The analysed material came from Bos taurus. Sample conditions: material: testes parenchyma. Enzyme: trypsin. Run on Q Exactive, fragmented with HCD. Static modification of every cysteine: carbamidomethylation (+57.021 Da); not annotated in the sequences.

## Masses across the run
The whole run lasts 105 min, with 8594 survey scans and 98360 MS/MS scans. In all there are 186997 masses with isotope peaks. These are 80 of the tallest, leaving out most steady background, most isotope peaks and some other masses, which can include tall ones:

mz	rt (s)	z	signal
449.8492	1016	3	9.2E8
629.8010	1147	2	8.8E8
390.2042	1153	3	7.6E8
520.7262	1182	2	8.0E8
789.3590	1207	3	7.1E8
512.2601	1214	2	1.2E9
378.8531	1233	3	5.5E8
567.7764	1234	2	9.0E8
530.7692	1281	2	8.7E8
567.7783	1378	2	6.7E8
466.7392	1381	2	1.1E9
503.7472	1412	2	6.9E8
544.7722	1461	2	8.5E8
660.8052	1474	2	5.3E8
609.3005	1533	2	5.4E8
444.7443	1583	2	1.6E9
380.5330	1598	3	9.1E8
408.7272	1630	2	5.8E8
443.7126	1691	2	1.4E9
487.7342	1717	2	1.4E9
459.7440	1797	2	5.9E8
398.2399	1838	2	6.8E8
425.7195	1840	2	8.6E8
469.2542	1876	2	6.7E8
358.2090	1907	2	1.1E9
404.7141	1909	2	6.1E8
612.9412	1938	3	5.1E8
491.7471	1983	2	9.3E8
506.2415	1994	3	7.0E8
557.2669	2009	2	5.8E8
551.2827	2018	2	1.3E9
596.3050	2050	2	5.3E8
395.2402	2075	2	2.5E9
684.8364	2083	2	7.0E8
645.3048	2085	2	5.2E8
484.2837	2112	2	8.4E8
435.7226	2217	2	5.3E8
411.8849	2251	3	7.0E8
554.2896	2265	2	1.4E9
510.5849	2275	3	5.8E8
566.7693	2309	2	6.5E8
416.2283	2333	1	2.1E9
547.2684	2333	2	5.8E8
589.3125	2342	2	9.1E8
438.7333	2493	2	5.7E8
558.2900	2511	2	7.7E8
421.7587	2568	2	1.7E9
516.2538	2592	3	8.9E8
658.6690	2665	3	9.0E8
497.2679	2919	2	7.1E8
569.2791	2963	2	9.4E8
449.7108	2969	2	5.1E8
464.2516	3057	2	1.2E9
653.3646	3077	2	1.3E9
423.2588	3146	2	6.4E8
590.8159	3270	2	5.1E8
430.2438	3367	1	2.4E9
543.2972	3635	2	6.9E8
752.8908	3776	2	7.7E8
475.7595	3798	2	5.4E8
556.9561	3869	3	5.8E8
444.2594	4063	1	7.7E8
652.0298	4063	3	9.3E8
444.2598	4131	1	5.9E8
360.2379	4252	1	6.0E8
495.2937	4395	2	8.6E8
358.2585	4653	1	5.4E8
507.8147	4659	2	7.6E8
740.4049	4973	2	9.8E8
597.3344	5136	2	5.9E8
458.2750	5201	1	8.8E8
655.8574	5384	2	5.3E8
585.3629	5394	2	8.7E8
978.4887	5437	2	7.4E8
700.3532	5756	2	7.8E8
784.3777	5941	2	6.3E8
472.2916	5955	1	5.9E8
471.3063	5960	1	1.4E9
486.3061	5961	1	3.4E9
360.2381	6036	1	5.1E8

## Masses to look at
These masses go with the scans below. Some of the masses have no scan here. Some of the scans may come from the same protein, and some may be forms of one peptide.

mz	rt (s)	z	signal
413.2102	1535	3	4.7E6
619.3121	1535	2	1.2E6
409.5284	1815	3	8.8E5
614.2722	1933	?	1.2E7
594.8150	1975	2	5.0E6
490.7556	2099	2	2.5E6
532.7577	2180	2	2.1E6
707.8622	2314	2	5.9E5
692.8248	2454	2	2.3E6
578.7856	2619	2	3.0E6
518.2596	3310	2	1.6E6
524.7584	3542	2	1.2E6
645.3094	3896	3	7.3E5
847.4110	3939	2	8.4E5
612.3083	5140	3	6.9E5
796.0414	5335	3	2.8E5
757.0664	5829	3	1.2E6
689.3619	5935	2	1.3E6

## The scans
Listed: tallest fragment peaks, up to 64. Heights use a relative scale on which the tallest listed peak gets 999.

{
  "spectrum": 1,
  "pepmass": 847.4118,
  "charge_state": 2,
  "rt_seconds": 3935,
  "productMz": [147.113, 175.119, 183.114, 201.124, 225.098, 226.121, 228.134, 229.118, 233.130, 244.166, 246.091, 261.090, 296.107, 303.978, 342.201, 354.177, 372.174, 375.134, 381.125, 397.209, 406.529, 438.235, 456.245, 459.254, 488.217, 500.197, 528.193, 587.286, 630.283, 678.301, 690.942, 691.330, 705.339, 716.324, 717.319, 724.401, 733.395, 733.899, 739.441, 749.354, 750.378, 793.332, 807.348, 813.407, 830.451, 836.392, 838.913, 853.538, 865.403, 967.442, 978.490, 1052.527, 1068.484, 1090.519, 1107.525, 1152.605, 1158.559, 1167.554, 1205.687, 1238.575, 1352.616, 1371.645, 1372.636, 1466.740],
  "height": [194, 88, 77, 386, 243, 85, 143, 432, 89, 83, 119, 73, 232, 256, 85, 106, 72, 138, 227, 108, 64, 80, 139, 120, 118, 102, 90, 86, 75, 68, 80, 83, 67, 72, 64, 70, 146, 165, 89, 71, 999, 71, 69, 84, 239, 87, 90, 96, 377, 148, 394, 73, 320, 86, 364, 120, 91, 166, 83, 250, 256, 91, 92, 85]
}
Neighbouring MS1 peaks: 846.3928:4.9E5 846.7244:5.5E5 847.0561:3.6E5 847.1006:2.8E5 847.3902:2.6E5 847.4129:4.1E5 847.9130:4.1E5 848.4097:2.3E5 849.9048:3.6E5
Call: EVINMELDPQQSYK
Probability: 99%
Source protein: E3 ubiquitin-protein ligase RNF213 (LOC509283, A0A3Q1LV49)
Fragment assignments: 750.378 is y6; 229.118 is b2; 978.490 is y8; 201.124 is a2; 865.403 is y7; 1107.525 is y9; 1352.616 is y11; 1238.575 is y10; 147.113 is y1; 228.134 is int IN; 456.245 is b4; 375.134 is int NME; 246.091 is int NM; 488.217 is int INME; 397.209 is y3; 354.177 is int PQQ; 1090.519 is y9-NH3; 587.286 is b5; 342.201 is b3; 226.121 is int PQ; 438.235 is b4-H2O; 261.090 is int ME; 716.324 is b6
Likely also present: CYGFVTMSTAEEATK (2+, m/z 847.87): 381.125 is b3; 528.193 is b4; 967.442 is y9; 1068.484 is y10; 1167.554 is y11; 1371.645 is y13

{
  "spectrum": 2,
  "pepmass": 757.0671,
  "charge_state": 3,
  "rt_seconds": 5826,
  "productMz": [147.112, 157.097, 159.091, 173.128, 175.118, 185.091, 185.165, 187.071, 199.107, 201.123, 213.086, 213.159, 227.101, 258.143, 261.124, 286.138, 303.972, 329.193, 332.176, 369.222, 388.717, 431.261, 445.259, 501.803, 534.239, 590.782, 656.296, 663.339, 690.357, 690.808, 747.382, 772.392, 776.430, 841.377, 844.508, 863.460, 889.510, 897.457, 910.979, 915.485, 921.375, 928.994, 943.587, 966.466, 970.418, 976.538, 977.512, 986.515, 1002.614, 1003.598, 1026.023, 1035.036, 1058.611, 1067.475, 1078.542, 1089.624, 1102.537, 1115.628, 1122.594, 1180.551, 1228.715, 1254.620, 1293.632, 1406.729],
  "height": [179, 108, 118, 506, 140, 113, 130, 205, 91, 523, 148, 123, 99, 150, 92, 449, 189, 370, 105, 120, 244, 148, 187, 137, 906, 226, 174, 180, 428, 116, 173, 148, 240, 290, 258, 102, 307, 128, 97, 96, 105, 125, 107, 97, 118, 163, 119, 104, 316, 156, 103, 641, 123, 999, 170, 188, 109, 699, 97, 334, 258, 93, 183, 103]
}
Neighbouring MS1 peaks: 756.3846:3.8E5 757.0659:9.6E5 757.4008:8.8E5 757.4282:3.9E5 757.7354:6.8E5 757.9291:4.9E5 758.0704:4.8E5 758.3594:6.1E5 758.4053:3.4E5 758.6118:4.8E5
Call: ISPDTVLHLILPEGQGGHEEK
Probability: 99%
Source protein: E3 ubiquitin-protein ligase RNF213 (LOC509283, A0A3Q1LV49)
Fragment assignments: 1067.475 is y10; 534.239 is y10 2+; 1035.036 is y19 2+; 201.123 is b2; 173.128 is a2; 690.357 is y19 3+; 1180.551 is y11; 841.377 is y8; 590.782 is y11 2+; 187.071 is int EG; 1089.624 is b10; 1293.632 is y12; 663.339 is int PDTVLH; 147.112 is y1; 656.296 is y6; 1078.542 is y20 2+; 976.538 is b9; 258.143 is y2-H2O; 772.392 is y14 2+; 213.086 is int PD; 185.165 is int VL-CO; 928.994 is y17 2+; 213.159 is int VL; 977.512 is y18-H2O 2+; 970.418 is y9; 185.091 is int SP; 157.097 is int SP-CO; 986.515 is y18 2+; 1406.729 is y13; 1026.023 is y19-H2O 2+; 863.460 is b8; 227.101 is int PE; 199.107 is int PE-CO

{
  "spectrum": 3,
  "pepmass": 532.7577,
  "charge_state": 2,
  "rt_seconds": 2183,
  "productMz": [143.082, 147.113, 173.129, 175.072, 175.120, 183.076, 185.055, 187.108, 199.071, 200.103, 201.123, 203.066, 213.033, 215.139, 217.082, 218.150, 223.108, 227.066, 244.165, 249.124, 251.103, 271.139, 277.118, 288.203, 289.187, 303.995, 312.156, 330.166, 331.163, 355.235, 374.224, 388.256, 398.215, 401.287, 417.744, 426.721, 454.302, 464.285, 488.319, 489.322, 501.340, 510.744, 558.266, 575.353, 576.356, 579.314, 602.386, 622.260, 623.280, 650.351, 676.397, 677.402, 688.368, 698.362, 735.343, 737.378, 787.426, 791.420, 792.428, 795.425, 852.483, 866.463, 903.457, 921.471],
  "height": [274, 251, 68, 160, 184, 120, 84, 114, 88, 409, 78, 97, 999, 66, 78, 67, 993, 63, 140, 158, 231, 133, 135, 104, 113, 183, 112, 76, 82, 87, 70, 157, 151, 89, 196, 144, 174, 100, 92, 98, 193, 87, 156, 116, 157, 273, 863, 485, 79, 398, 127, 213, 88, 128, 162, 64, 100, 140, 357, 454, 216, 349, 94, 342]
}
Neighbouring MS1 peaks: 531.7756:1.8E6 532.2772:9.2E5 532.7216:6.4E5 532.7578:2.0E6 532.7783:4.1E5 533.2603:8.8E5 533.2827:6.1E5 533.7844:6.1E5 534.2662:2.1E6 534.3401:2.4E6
Call: ESLLGDM[+15.9949]AGR
Probability: 90%
Source protein: E3 ubiquitin-protein ligase RNF213 (LOC509283, A0A3Q1LV49)
Fragment assignments: 622.260 is y6; 175.120 is y1; 735.343 is y7; 558.266 is y6-CH4SO; 312.156 is b3-H2O; 199.071 is b2-H2O; 217.082 is b2; 330.166 is b3
Likely also present: AQAPEDPLPK (2+, m/z 533.28): 147.113 is y1; 200.103 is b2; 244.165 is y2; 271.139 is b3; 454.302 is y4; 795.425 is y7; 866.463 is y8

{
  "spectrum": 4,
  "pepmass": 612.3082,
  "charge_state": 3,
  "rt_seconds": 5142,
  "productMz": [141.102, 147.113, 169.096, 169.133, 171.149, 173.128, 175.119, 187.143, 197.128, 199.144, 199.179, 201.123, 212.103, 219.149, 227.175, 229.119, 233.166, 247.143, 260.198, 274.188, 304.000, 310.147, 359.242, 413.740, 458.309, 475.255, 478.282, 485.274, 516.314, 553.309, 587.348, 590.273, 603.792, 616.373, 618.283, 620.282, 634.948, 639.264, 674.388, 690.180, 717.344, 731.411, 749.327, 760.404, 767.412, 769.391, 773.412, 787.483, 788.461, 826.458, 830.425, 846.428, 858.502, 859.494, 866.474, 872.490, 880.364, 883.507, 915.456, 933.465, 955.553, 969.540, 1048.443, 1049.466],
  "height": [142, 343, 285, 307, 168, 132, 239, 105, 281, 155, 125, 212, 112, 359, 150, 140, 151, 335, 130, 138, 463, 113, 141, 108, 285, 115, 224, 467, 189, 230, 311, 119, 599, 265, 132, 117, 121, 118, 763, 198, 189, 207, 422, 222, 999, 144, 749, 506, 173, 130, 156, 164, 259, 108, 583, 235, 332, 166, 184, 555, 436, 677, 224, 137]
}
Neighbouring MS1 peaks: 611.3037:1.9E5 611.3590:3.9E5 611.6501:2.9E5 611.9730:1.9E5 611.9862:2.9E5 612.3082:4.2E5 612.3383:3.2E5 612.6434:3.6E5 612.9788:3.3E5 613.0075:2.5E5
Call: AHTFYEMPALSAEIVR
Probability: 99%
Source protein: E3 ubiquitin-protein ligase RNF213 (LOC509283, A0A3Q1LV49)
Fragment assignments: 674.388 is y6; 955.553 is y9; 749.327 is b6; 880.364 is b7; 587.348 is y5; 858.502 is y8; 175.119 is y1; 478.282 is y9 2+; 1048.443 is b9; 516.314 is y4; 274.188 is y2; 620.282 is b5; 310.147 is b3

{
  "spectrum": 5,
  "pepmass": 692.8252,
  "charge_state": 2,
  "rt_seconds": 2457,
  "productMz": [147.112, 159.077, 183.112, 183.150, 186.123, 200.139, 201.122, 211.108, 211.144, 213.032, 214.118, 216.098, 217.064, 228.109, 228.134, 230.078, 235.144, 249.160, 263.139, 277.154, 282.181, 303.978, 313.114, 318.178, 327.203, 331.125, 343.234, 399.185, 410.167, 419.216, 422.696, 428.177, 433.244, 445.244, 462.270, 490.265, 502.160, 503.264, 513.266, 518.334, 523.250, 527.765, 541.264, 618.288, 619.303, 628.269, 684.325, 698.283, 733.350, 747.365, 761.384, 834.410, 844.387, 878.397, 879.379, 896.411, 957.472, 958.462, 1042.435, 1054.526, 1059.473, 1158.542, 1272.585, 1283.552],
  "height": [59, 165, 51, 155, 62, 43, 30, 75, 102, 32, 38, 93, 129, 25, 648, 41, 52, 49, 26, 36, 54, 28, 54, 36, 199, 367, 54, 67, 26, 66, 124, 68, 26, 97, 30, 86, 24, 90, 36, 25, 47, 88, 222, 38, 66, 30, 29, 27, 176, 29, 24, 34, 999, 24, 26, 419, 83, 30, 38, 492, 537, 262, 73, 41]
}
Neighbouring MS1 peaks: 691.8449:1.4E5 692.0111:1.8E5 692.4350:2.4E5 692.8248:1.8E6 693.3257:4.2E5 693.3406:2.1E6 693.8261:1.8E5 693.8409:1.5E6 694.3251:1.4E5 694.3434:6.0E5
Call: TGGDPLPEDCPVK
Probability: 99%
Source protein: E3 ubiquitin-protein ligase RNF213 (LOC509283, A0A3Q1LV49)
Fragment assignments: 844.387 is y7; 1054.526 is y9; 331.125 is b4; 541.264 is b6; 159.077 is b2; 183.150 is int PL-CO; 422.696 is y7 2+; 211.144 is int PL; 216.098 is b3; 503.264 is y4; 527.765 is y9 2+; 957.472 is y8; 428.177 is b5; 147.112 is y1; 313.114 is b4-H2O; 343.234 is y3; 523.250 is b6-H2O; 230.078 is int GGD; 618.288 is y5; 513.266 is a6; 698.283 is int PEDCPV; 410.167 is b5-H2O; 502.160 is int PEDC

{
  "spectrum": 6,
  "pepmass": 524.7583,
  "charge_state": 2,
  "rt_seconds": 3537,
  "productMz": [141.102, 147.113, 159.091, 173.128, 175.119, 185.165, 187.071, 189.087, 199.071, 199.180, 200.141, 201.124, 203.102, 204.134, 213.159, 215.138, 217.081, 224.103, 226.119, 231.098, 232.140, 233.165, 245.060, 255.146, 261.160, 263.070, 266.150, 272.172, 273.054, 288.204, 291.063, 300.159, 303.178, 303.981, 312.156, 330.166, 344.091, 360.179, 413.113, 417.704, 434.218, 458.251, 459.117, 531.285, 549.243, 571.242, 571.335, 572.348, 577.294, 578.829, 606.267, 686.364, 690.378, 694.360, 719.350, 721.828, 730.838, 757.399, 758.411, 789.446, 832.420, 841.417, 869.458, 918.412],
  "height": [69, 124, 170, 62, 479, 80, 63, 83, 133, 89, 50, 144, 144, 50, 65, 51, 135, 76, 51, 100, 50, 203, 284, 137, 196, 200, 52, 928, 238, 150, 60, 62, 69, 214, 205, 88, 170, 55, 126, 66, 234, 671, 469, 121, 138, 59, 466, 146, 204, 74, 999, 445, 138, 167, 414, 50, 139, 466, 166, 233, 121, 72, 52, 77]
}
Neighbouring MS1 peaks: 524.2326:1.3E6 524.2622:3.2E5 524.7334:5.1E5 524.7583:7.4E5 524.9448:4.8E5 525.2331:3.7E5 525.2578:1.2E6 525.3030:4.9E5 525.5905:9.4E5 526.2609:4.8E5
Compared with scan 3, the neutral mass is about 16.00 Da lighter. Recurring here: that scan's b2, b3 and y1. Shifted by that mass: that scan's y6 to 606.267, y7 to 719.350.
Call: ESLLGDMAGR
Probability: 99%
Source protein: E3 ubiquitin-protein ligase RNF213 (LOC509283, A0A3Q1LV49)
Fragment assignments: 606.267 is y6; 175.119 is y1; 719.350 is y7; 434.218 is y4; 312.156 is b3-H2O; 549.243 is y5; 217.081 is b2; 199.071 is b2-H2O; 330.166 is b3; 189.087 is a2; 303.178 is y3; 360.179 is y7 2+; 232.140 is y2

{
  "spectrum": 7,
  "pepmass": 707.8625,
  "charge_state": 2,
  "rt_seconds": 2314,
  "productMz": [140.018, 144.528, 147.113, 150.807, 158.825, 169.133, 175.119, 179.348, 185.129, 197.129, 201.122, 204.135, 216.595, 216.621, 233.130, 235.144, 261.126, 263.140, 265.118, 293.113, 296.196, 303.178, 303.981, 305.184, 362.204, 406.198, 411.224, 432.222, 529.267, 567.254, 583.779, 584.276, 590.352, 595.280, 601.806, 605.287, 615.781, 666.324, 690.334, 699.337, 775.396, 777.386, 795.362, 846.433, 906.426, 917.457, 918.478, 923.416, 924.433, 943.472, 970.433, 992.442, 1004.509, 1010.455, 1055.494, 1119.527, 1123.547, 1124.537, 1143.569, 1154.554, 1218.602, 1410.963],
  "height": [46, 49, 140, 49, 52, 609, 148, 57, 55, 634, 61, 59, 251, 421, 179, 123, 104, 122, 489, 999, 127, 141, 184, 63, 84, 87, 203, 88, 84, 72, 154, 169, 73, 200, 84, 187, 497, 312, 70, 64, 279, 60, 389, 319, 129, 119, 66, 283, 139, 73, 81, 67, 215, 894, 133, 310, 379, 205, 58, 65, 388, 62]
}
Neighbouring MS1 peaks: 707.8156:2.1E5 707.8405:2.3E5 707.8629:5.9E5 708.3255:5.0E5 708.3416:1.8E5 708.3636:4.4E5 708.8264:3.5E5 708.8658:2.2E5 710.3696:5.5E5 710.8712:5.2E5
Call: PVVDSAAGLGNETGK
Probability: 99%
Source protein: E3 ubiquitin-protein ligase RNF213 (LOC509283, A0A3Q1LV49)
Fragment assignments: 197.129 is b2; 169.133 is a2; 1218.602 is y13; 846.433 is y9; 1119.527 is y12; 775.396 is y8; 1004.509 is y11; 411.224 is b4; 605.287 is y6; 147.113 is y1; 296.196 is b3; 917.457 is y10; 305.184 is y3; 204.135 is y2

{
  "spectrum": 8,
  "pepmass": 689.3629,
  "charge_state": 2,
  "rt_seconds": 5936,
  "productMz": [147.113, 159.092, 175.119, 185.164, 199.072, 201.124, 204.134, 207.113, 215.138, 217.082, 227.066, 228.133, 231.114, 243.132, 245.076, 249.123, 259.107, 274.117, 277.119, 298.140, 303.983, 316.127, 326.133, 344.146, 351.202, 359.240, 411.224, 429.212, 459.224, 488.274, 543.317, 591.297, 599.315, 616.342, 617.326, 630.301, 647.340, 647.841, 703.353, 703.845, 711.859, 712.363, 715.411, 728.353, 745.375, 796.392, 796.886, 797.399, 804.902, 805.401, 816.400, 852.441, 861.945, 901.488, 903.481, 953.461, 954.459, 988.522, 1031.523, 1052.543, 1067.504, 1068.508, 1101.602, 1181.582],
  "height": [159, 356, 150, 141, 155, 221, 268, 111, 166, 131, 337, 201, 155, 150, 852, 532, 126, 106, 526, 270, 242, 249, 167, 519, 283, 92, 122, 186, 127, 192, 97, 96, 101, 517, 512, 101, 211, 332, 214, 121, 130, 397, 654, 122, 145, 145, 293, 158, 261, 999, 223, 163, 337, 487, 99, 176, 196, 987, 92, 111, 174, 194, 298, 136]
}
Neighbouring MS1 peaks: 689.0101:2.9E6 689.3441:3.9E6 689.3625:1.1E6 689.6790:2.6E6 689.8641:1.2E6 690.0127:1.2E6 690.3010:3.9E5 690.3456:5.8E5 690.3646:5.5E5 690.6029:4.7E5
Call: EFISWVQEALR
Probability: 99%
Source protein: E3 ubiquitin-protein ligase RNF213 (LOC509283, A0A3Q1LV49)
Fragment assignments: 988.522 is y8; 715.411 is y6; 249.123 is a2; 277.119 is b2; 616.342 is y5; 901.488 is y7; 159.092 is immonium W; 1101.602 is y9; 175.119 is y1; 459.224 is b4-H2O; 259.107 is b2-H2O; 599.315 is y5-NH3; 359.240 is y3
Likely also present: EDVIWELLNHAQEHFGK (3+, m/z 689.01): 147.113 is y1; 204.134 is y2; 245.076 is b2; 344.146 is b3; 351.202 is y3; 816.400 is y7; 953.461 is y8; 1067.504 is y9

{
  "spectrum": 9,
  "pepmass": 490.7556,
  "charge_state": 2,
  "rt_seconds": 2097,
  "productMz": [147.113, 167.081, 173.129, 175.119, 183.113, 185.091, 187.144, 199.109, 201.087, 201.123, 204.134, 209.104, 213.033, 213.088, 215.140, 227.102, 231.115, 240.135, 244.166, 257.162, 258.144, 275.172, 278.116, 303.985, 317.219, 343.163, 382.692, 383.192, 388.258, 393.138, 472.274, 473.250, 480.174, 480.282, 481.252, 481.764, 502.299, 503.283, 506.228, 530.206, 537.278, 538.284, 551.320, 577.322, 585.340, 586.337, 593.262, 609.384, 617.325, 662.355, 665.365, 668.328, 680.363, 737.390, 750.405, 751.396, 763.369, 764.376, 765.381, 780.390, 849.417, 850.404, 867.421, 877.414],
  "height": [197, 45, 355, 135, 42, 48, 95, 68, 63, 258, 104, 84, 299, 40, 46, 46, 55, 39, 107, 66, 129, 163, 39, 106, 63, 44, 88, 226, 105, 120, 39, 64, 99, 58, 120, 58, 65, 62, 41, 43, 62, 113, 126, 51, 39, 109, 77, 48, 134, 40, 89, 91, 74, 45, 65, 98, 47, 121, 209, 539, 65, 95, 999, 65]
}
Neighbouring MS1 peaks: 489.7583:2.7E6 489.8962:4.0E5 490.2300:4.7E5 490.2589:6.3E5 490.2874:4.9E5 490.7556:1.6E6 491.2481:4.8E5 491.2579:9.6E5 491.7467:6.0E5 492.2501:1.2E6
Call: ISYNDLQK
Probability: 99%
Source protein: E3 ubiquitin-protein ligase RNF213 (LOC509283, A0A3Q1LV49)
Fragment assignments: 867.421 is y7; 780.390 is y6; 173.129 is a2; 201.123 is b2; 147.113 is y1; 275.172 is y2; 617.325 is y5; 258.144 is y2-NH3; 393.138 is int YND; 388.258 is y3; 480.174 is int SYND; 593.262 is b5; 257.162 is y2-H2O; 849.417 is y7-H2O; 503.283 is y4; 763.369 is y6-NH3; 343.163 is int NDL; 183.113 is b2-H2O; 506.228 is int YNDL; 278.116 is int YN

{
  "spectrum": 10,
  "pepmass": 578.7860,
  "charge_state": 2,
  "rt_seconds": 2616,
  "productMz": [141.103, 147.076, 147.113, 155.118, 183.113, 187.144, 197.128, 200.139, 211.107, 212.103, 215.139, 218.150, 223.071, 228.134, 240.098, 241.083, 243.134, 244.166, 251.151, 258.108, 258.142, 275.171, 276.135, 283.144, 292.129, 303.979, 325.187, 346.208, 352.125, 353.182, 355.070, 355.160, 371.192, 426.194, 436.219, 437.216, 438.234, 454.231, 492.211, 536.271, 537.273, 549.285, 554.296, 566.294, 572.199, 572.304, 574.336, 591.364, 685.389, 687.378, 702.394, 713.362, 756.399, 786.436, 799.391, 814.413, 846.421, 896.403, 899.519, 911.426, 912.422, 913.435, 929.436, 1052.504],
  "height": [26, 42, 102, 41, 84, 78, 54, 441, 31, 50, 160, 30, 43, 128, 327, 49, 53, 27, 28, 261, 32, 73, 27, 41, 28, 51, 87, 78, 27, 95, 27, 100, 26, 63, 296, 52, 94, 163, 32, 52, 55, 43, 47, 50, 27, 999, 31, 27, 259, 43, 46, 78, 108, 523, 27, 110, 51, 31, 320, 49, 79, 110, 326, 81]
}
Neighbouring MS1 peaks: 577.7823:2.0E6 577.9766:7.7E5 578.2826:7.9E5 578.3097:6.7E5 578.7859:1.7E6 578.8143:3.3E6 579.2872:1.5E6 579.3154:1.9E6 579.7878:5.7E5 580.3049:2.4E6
Call: NLDTFQYQK
Probability: 99%
Source protein: E3 ubiquitin-protein ligase RNF213 (LOC509283, A0A3Q1LV49)
Fragment assignments: 200.139 is a2; 929.436 is y7; 228.134 is b2; 814.413 is y6; 147.113 is y1; 438.234 is y3; 713.362 is y5; 275.171 is y2; 426.194 is b4-H2O; 566.294 is y4; 911.426 is y7-H2O; 492.211 is int DTFQ; 258.142 is y2-NH3; 211.107 is b2-NH3
Likely also present: EQITLPEQAK (2+, m/z 578.81): 218.150 is y2; 258.108 is b2; 346.208 is y3; 371.192 is b3; 572.304 is y5; 685.389 is y6; 786.436 is y7; 899.519 is y8

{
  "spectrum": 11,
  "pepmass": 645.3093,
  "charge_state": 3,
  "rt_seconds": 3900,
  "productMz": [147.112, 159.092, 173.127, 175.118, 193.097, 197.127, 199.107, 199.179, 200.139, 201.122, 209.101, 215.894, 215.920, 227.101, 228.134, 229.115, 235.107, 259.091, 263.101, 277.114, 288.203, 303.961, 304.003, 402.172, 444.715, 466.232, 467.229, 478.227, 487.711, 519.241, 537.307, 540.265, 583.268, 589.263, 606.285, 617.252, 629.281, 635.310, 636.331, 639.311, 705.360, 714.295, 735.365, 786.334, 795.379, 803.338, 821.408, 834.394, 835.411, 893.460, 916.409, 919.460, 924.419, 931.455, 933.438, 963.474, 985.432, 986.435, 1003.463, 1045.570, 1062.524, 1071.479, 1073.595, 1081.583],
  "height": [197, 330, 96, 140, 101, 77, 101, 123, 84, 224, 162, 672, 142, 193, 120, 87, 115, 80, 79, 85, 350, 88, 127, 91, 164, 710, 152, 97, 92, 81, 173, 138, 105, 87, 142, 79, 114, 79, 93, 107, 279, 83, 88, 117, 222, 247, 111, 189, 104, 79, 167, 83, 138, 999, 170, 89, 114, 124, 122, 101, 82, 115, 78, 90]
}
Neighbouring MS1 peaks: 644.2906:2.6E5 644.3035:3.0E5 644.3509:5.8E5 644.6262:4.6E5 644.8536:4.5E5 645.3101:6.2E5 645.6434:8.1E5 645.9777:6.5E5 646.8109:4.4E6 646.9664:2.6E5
Call: WTTHYNLSPEVQEMAK
Probability: 90%
Source protein: E3 ubiquitin-protein ligase RNF213 (LOC509283, A0A3Q1LV49)
Fragment assignments: 931.455 is y8; 466.232 is y8 2+; 159.092 is immonium W; 705.360 is y6; 803.338 is b6; 201.122 is y2-NH3; 147.112 is y1; 834.394 is y7; 916.409 is b7; 606.285 is y5; 986.435 is b8-NH3; 1003.463 is b8; 985.432 is b8-H2O; 639.311 is parent-H2O 3+; 583.268 is int PEVQE; 478.227 is y4; 402.172 is b6 2+; 589.263 is y5-NH3; 200.139 is y2-H2O

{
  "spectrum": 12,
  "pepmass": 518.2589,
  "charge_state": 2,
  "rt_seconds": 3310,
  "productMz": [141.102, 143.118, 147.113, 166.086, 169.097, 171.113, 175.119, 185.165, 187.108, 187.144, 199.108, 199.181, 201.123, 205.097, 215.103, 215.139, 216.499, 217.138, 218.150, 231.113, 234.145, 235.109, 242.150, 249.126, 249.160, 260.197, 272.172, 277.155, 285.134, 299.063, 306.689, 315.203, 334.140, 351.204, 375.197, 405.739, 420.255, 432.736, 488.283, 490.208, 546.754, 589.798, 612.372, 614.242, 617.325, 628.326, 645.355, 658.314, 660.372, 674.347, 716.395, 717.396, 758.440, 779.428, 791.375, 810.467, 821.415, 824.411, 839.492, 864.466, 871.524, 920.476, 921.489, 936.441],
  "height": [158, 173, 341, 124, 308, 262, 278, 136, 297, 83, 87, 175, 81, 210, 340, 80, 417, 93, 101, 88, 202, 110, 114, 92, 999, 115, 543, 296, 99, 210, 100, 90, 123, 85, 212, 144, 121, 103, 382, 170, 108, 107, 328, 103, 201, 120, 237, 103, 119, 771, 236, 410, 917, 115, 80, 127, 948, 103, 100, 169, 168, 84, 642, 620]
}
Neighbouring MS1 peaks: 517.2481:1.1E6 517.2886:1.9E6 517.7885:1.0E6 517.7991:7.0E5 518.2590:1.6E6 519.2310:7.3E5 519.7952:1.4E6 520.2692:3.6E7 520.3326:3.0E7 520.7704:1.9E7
Call: VDFGEIAER
Probability: 99%
Source protein: E3 ubiquitin-protein ligase RNF213 (LOC509283, A0A3Q1LV49)
Fragment assignments: 821.415 is y7; 674.347 is y6; 936.441 is y8; 488.283 is y4; 215.103 is b2; 187.108 is a2; 175.119 is y1; 375.197 is y3; 617.325 is y5; 334.140 is int FGE

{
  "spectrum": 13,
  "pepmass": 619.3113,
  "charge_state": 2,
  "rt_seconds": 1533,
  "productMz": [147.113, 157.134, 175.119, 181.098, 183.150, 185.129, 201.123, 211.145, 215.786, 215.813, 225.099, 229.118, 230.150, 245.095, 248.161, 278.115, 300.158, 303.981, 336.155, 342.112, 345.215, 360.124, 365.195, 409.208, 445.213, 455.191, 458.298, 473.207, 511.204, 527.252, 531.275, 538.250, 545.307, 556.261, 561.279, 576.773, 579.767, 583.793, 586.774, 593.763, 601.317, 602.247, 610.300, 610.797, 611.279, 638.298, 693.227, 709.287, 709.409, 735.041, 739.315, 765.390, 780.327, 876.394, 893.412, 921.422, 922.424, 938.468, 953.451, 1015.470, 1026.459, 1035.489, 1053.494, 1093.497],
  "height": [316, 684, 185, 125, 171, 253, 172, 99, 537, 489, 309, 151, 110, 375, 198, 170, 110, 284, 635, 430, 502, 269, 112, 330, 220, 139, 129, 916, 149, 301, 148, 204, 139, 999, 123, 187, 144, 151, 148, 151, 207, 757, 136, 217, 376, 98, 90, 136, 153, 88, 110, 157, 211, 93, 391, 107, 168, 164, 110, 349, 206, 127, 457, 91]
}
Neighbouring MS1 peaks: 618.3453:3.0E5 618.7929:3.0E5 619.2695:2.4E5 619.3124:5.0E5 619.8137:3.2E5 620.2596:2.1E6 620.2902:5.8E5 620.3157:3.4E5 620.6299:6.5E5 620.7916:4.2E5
Call: ALDNDHNLPTK
Probability: 99%
Source protein: E3 ubiquitin-protein ligase RNF213 (LOC509283, A0A3Q1LV49)
Fragment assignments: 157.134 is a2; 345.215 is y3; 1053.494 is y9; 893.412 is b8; 147.113 is y1; 527.252 is y9 2+; 185.129 is b2; 610.797 is parent-NH3 2+; 780.327 is b7; 248.161 is y2; 938.468 is y8; 709.409 is y6; 583.793 is y10 2+; 610.300 is parent-H2O 2+; 458.298 is y4; 1035.489 is y9-H2O; 365.195 is int HNL; 300.158 is b3; 230.150 is y2-H2O; 876.394 is b8-NH3

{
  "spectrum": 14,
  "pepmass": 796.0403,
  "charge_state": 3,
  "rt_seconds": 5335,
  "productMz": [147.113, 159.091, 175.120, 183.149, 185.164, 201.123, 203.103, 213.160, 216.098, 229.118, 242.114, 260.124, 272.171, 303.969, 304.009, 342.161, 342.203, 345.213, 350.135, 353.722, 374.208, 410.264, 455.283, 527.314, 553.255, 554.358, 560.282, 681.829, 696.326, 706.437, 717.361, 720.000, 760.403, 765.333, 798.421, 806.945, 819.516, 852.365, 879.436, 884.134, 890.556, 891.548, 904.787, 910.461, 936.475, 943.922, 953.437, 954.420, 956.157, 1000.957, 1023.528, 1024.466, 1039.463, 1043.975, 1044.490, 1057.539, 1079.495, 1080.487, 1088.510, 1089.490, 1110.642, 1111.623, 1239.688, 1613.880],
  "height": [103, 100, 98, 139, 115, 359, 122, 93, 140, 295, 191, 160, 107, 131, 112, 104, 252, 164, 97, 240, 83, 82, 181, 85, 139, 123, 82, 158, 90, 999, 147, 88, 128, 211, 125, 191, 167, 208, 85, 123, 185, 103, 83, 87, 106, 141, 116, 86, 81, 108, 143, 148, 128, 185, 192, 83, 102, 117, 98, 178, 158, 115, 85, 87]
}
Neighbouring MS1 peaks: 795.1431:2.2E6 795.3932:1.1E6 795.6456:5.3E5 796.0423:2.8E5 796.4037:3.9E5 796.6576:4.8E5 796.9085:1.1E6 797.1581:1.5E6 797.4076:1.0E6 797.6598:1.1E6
Call: DLASLCHLLHSDATSPDAFCR
Probability: 90%
Source protein: E3 ubiquitin-protein ligase RNF213 (LOC509283, A0A3Q1LV49)
Fragment assignments: 201.123 is a2; 229.118 is b2; 765.333 is y6; 852.365 is y7; 1043.975 is y18 2+; 681.829 is b12 2+; 1024.466 is y9; 1023.528 is b9; 943.922 is y16 2+; 553.255 is y4; 1079.495 is y19 2+; 175.120 is y1; 720.000 is y19 3+; 910.461 is b8
Likely also present: TTGIVMDSGDGVTHTVPIYEGYALPHAILR (4+, m/z 796.66): 203.103 is b2; 260.124 is b3; 706.437 is y6; 819.516 is y7; 890.556 is y8; 1110.642 is y10; 1239.688 is y11

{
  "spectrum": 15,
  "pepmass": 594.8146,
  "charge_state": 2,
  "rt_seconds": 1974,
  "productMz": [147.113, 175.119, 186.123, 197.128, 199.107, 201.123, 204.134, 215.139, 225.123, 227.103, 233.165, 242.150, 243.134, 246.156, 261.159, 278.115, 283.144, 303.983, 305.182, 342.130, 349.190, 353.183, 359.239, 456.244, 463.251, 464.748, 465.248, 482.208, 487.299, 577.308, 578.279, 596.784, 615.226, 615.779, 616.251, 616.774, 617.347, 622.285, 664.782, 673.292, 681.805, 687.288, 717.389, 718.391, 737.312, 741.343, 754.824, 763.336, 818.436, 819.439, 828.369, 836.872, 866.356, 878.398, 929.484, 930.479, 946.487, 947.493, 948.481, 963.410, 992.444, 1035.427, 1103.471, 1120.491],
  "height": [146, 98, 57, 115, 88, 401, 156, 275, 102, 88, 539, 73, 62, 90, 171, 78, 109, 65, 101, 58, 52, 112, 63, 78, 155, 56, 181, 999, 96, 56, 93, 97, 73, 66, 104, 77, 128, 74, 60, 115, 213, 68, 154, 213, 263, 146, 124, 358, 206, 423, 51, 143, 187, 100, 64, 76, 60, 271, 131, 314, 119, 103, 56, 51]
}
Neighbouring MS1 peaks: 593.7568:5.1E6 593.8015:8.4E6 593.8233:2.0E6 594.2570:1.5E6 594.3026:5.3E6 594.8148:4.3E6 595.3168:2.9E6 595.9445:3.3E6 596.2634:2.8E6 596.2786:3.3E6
Call: ELQTTEQLAR
Probability: 99%
Source protein: E3 ubiquitin-protein ligase RNF213 (LOC509283, A0A3Q1LV49)
Fragment assignments: 215.139 is a2; 818.436 is y7; 717.389 is y6; 353.183 is b3-H2O; 225.123 is b2-H2O; 175.119 is y1; 487.299 is y4; 246.156 is y2; 359.239 is y3; 243.134 is b2; 946.487 is y8; 464.748 is y8-H2O 2+

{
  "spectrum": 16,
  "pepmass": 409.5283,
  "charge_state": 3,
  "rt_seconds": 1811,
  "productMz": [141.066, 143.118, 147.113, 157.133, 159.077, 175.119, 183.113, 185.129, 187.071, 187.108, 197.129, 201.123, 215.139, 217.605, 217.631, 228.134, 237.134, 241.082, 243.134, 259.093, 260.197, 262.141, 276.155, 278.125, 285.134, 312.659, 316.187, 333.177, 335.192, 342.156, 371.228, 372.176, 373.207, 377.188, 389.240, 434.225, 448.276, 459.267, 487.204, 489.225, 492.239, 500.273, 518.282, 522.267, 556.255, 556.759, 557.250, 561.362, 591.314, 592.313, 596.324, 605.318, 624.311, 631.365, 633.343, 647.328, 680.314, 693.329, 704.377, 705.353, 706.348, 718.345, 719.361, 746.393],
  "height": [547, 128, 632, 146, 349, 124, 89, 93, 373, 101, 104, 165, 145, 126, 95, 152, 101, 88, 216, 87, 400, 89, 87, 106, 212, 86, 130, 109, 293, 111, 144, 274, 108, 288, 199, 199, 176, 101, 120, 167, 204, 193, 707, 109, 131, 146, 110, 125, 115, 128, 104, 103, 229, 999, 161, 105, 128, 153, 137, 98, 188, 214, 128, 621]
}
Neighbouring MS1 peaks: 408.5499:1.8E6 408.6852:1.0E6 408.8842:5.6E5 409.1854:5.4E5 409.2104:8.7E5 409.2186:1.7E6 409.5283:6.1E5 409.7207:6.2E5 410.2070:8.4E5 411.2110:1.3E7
Call: HFGFNPDQHK
Probability: 90%
Source protein: E3 ubiquitin-protein ligase RNF213 (LOC509283, A0A3Q1LV49)
Fragment assignments: 147.113 is y1; 624.311 is y5; 285.134 is b2; 489.225 is b4; 342.156 is b3; 312.659 is y5 2+

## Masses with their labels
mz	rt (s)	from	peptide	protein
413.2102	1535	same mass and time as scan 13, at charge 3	ALDNDHNLPTK	E3 ubiquitin-protein ligase RNF213 (A0A3Q1LV49)
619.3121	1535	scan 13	ALDNDHNLPTK	E3 ubiquitin-protein ligase RNF213 (A0A3Q1LV49)
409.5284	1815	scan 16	HFGFNPDQHK	E3 ubiquitin-protein ligase RNF213 (A0A3Q1LV49)
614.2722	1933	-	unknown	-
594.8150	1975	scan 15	ELQTTEQLAR	E3 ubiquitin-protein ligase RNF213 (A0A3Q1LV49)
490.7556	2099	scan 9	ISYNDLQK	E3 ubiquitin-protein ligase RNF213 (A0A3Q1LV49)
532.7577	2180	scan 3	ESLLGDM[+15.9949]AGR	E3 ubiquitin-protein ligase RNF213 (A0A3Q1LV49)
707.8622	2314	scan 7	PVVDSAAGLGNETGK	E3 ubiquitin-protein ligase RNF213 (A0A3Q1LV49)
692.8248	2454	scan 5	TGGDPLPEDCPVK	E3 ubiquitin-protein ligase RNF213 (A0A3Q1LV49)
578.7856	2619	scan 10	NLDTFQYQK	E3 ubiquitin-protein ligase RNF213 (A0A3Q1LV49)
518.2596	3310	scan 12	VDFGEIAER	E3 ubiquitin-protein ligase RNF213 (A0A3Q1LV49)
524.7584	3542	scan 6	ESLLGDMAGR	E3 ubiquitin-protein ligase RNF213 (A0A3Q1LV49)
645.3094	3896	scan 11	WTTHYNLSPEVQEMAK	E3 ubiquitin-protein ligase RNF213 (A0A3Q1LV49)
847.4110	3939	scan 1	EVINMELDPQQSYK	E3 ubiquitin-protein ligase RNF213 (A0A3Q1LV49)
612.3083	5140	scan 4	AHTFYEMPALSAEIVR	E3 ubiquitin-protein ligase RNF213 (A0A3Q1LV49)
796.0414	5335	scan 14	DLASLCHLLHSDATSPDAFCR	E3 ubiquitin-protein ligase RNF213 (A0A3Q1LV49)
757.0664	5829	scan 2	ISPDTVLHLILPEGQGGHEEK	E3 ubiquitin-protein ligase RNF213 (A0A3Q1LV49)
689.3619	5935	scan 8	EFISWVQEALR	E3 ubiquitin-protein ligase RNF213 (A0A3Q1LV49)

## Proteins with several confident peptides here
- Scans 1, 2, 3, 4, 5, 6, 7, 8, 9, 10, 11, 12, 13, 14, 15 and 16: 15 peptides of E3 ubiquitin-protein ligase RNF213 (LOC509283, A0A3Q1LV49). These scans cover residues 309-318, 440-449, 655-667, 691-711, 908-923, 930-944, 1005-1014, 1067-1074, 1227-1235, 1262-1277, 1467-1477, 1539-1549, 1598-1618, 2178-2191 and 2220-2228 of its 5229 residues.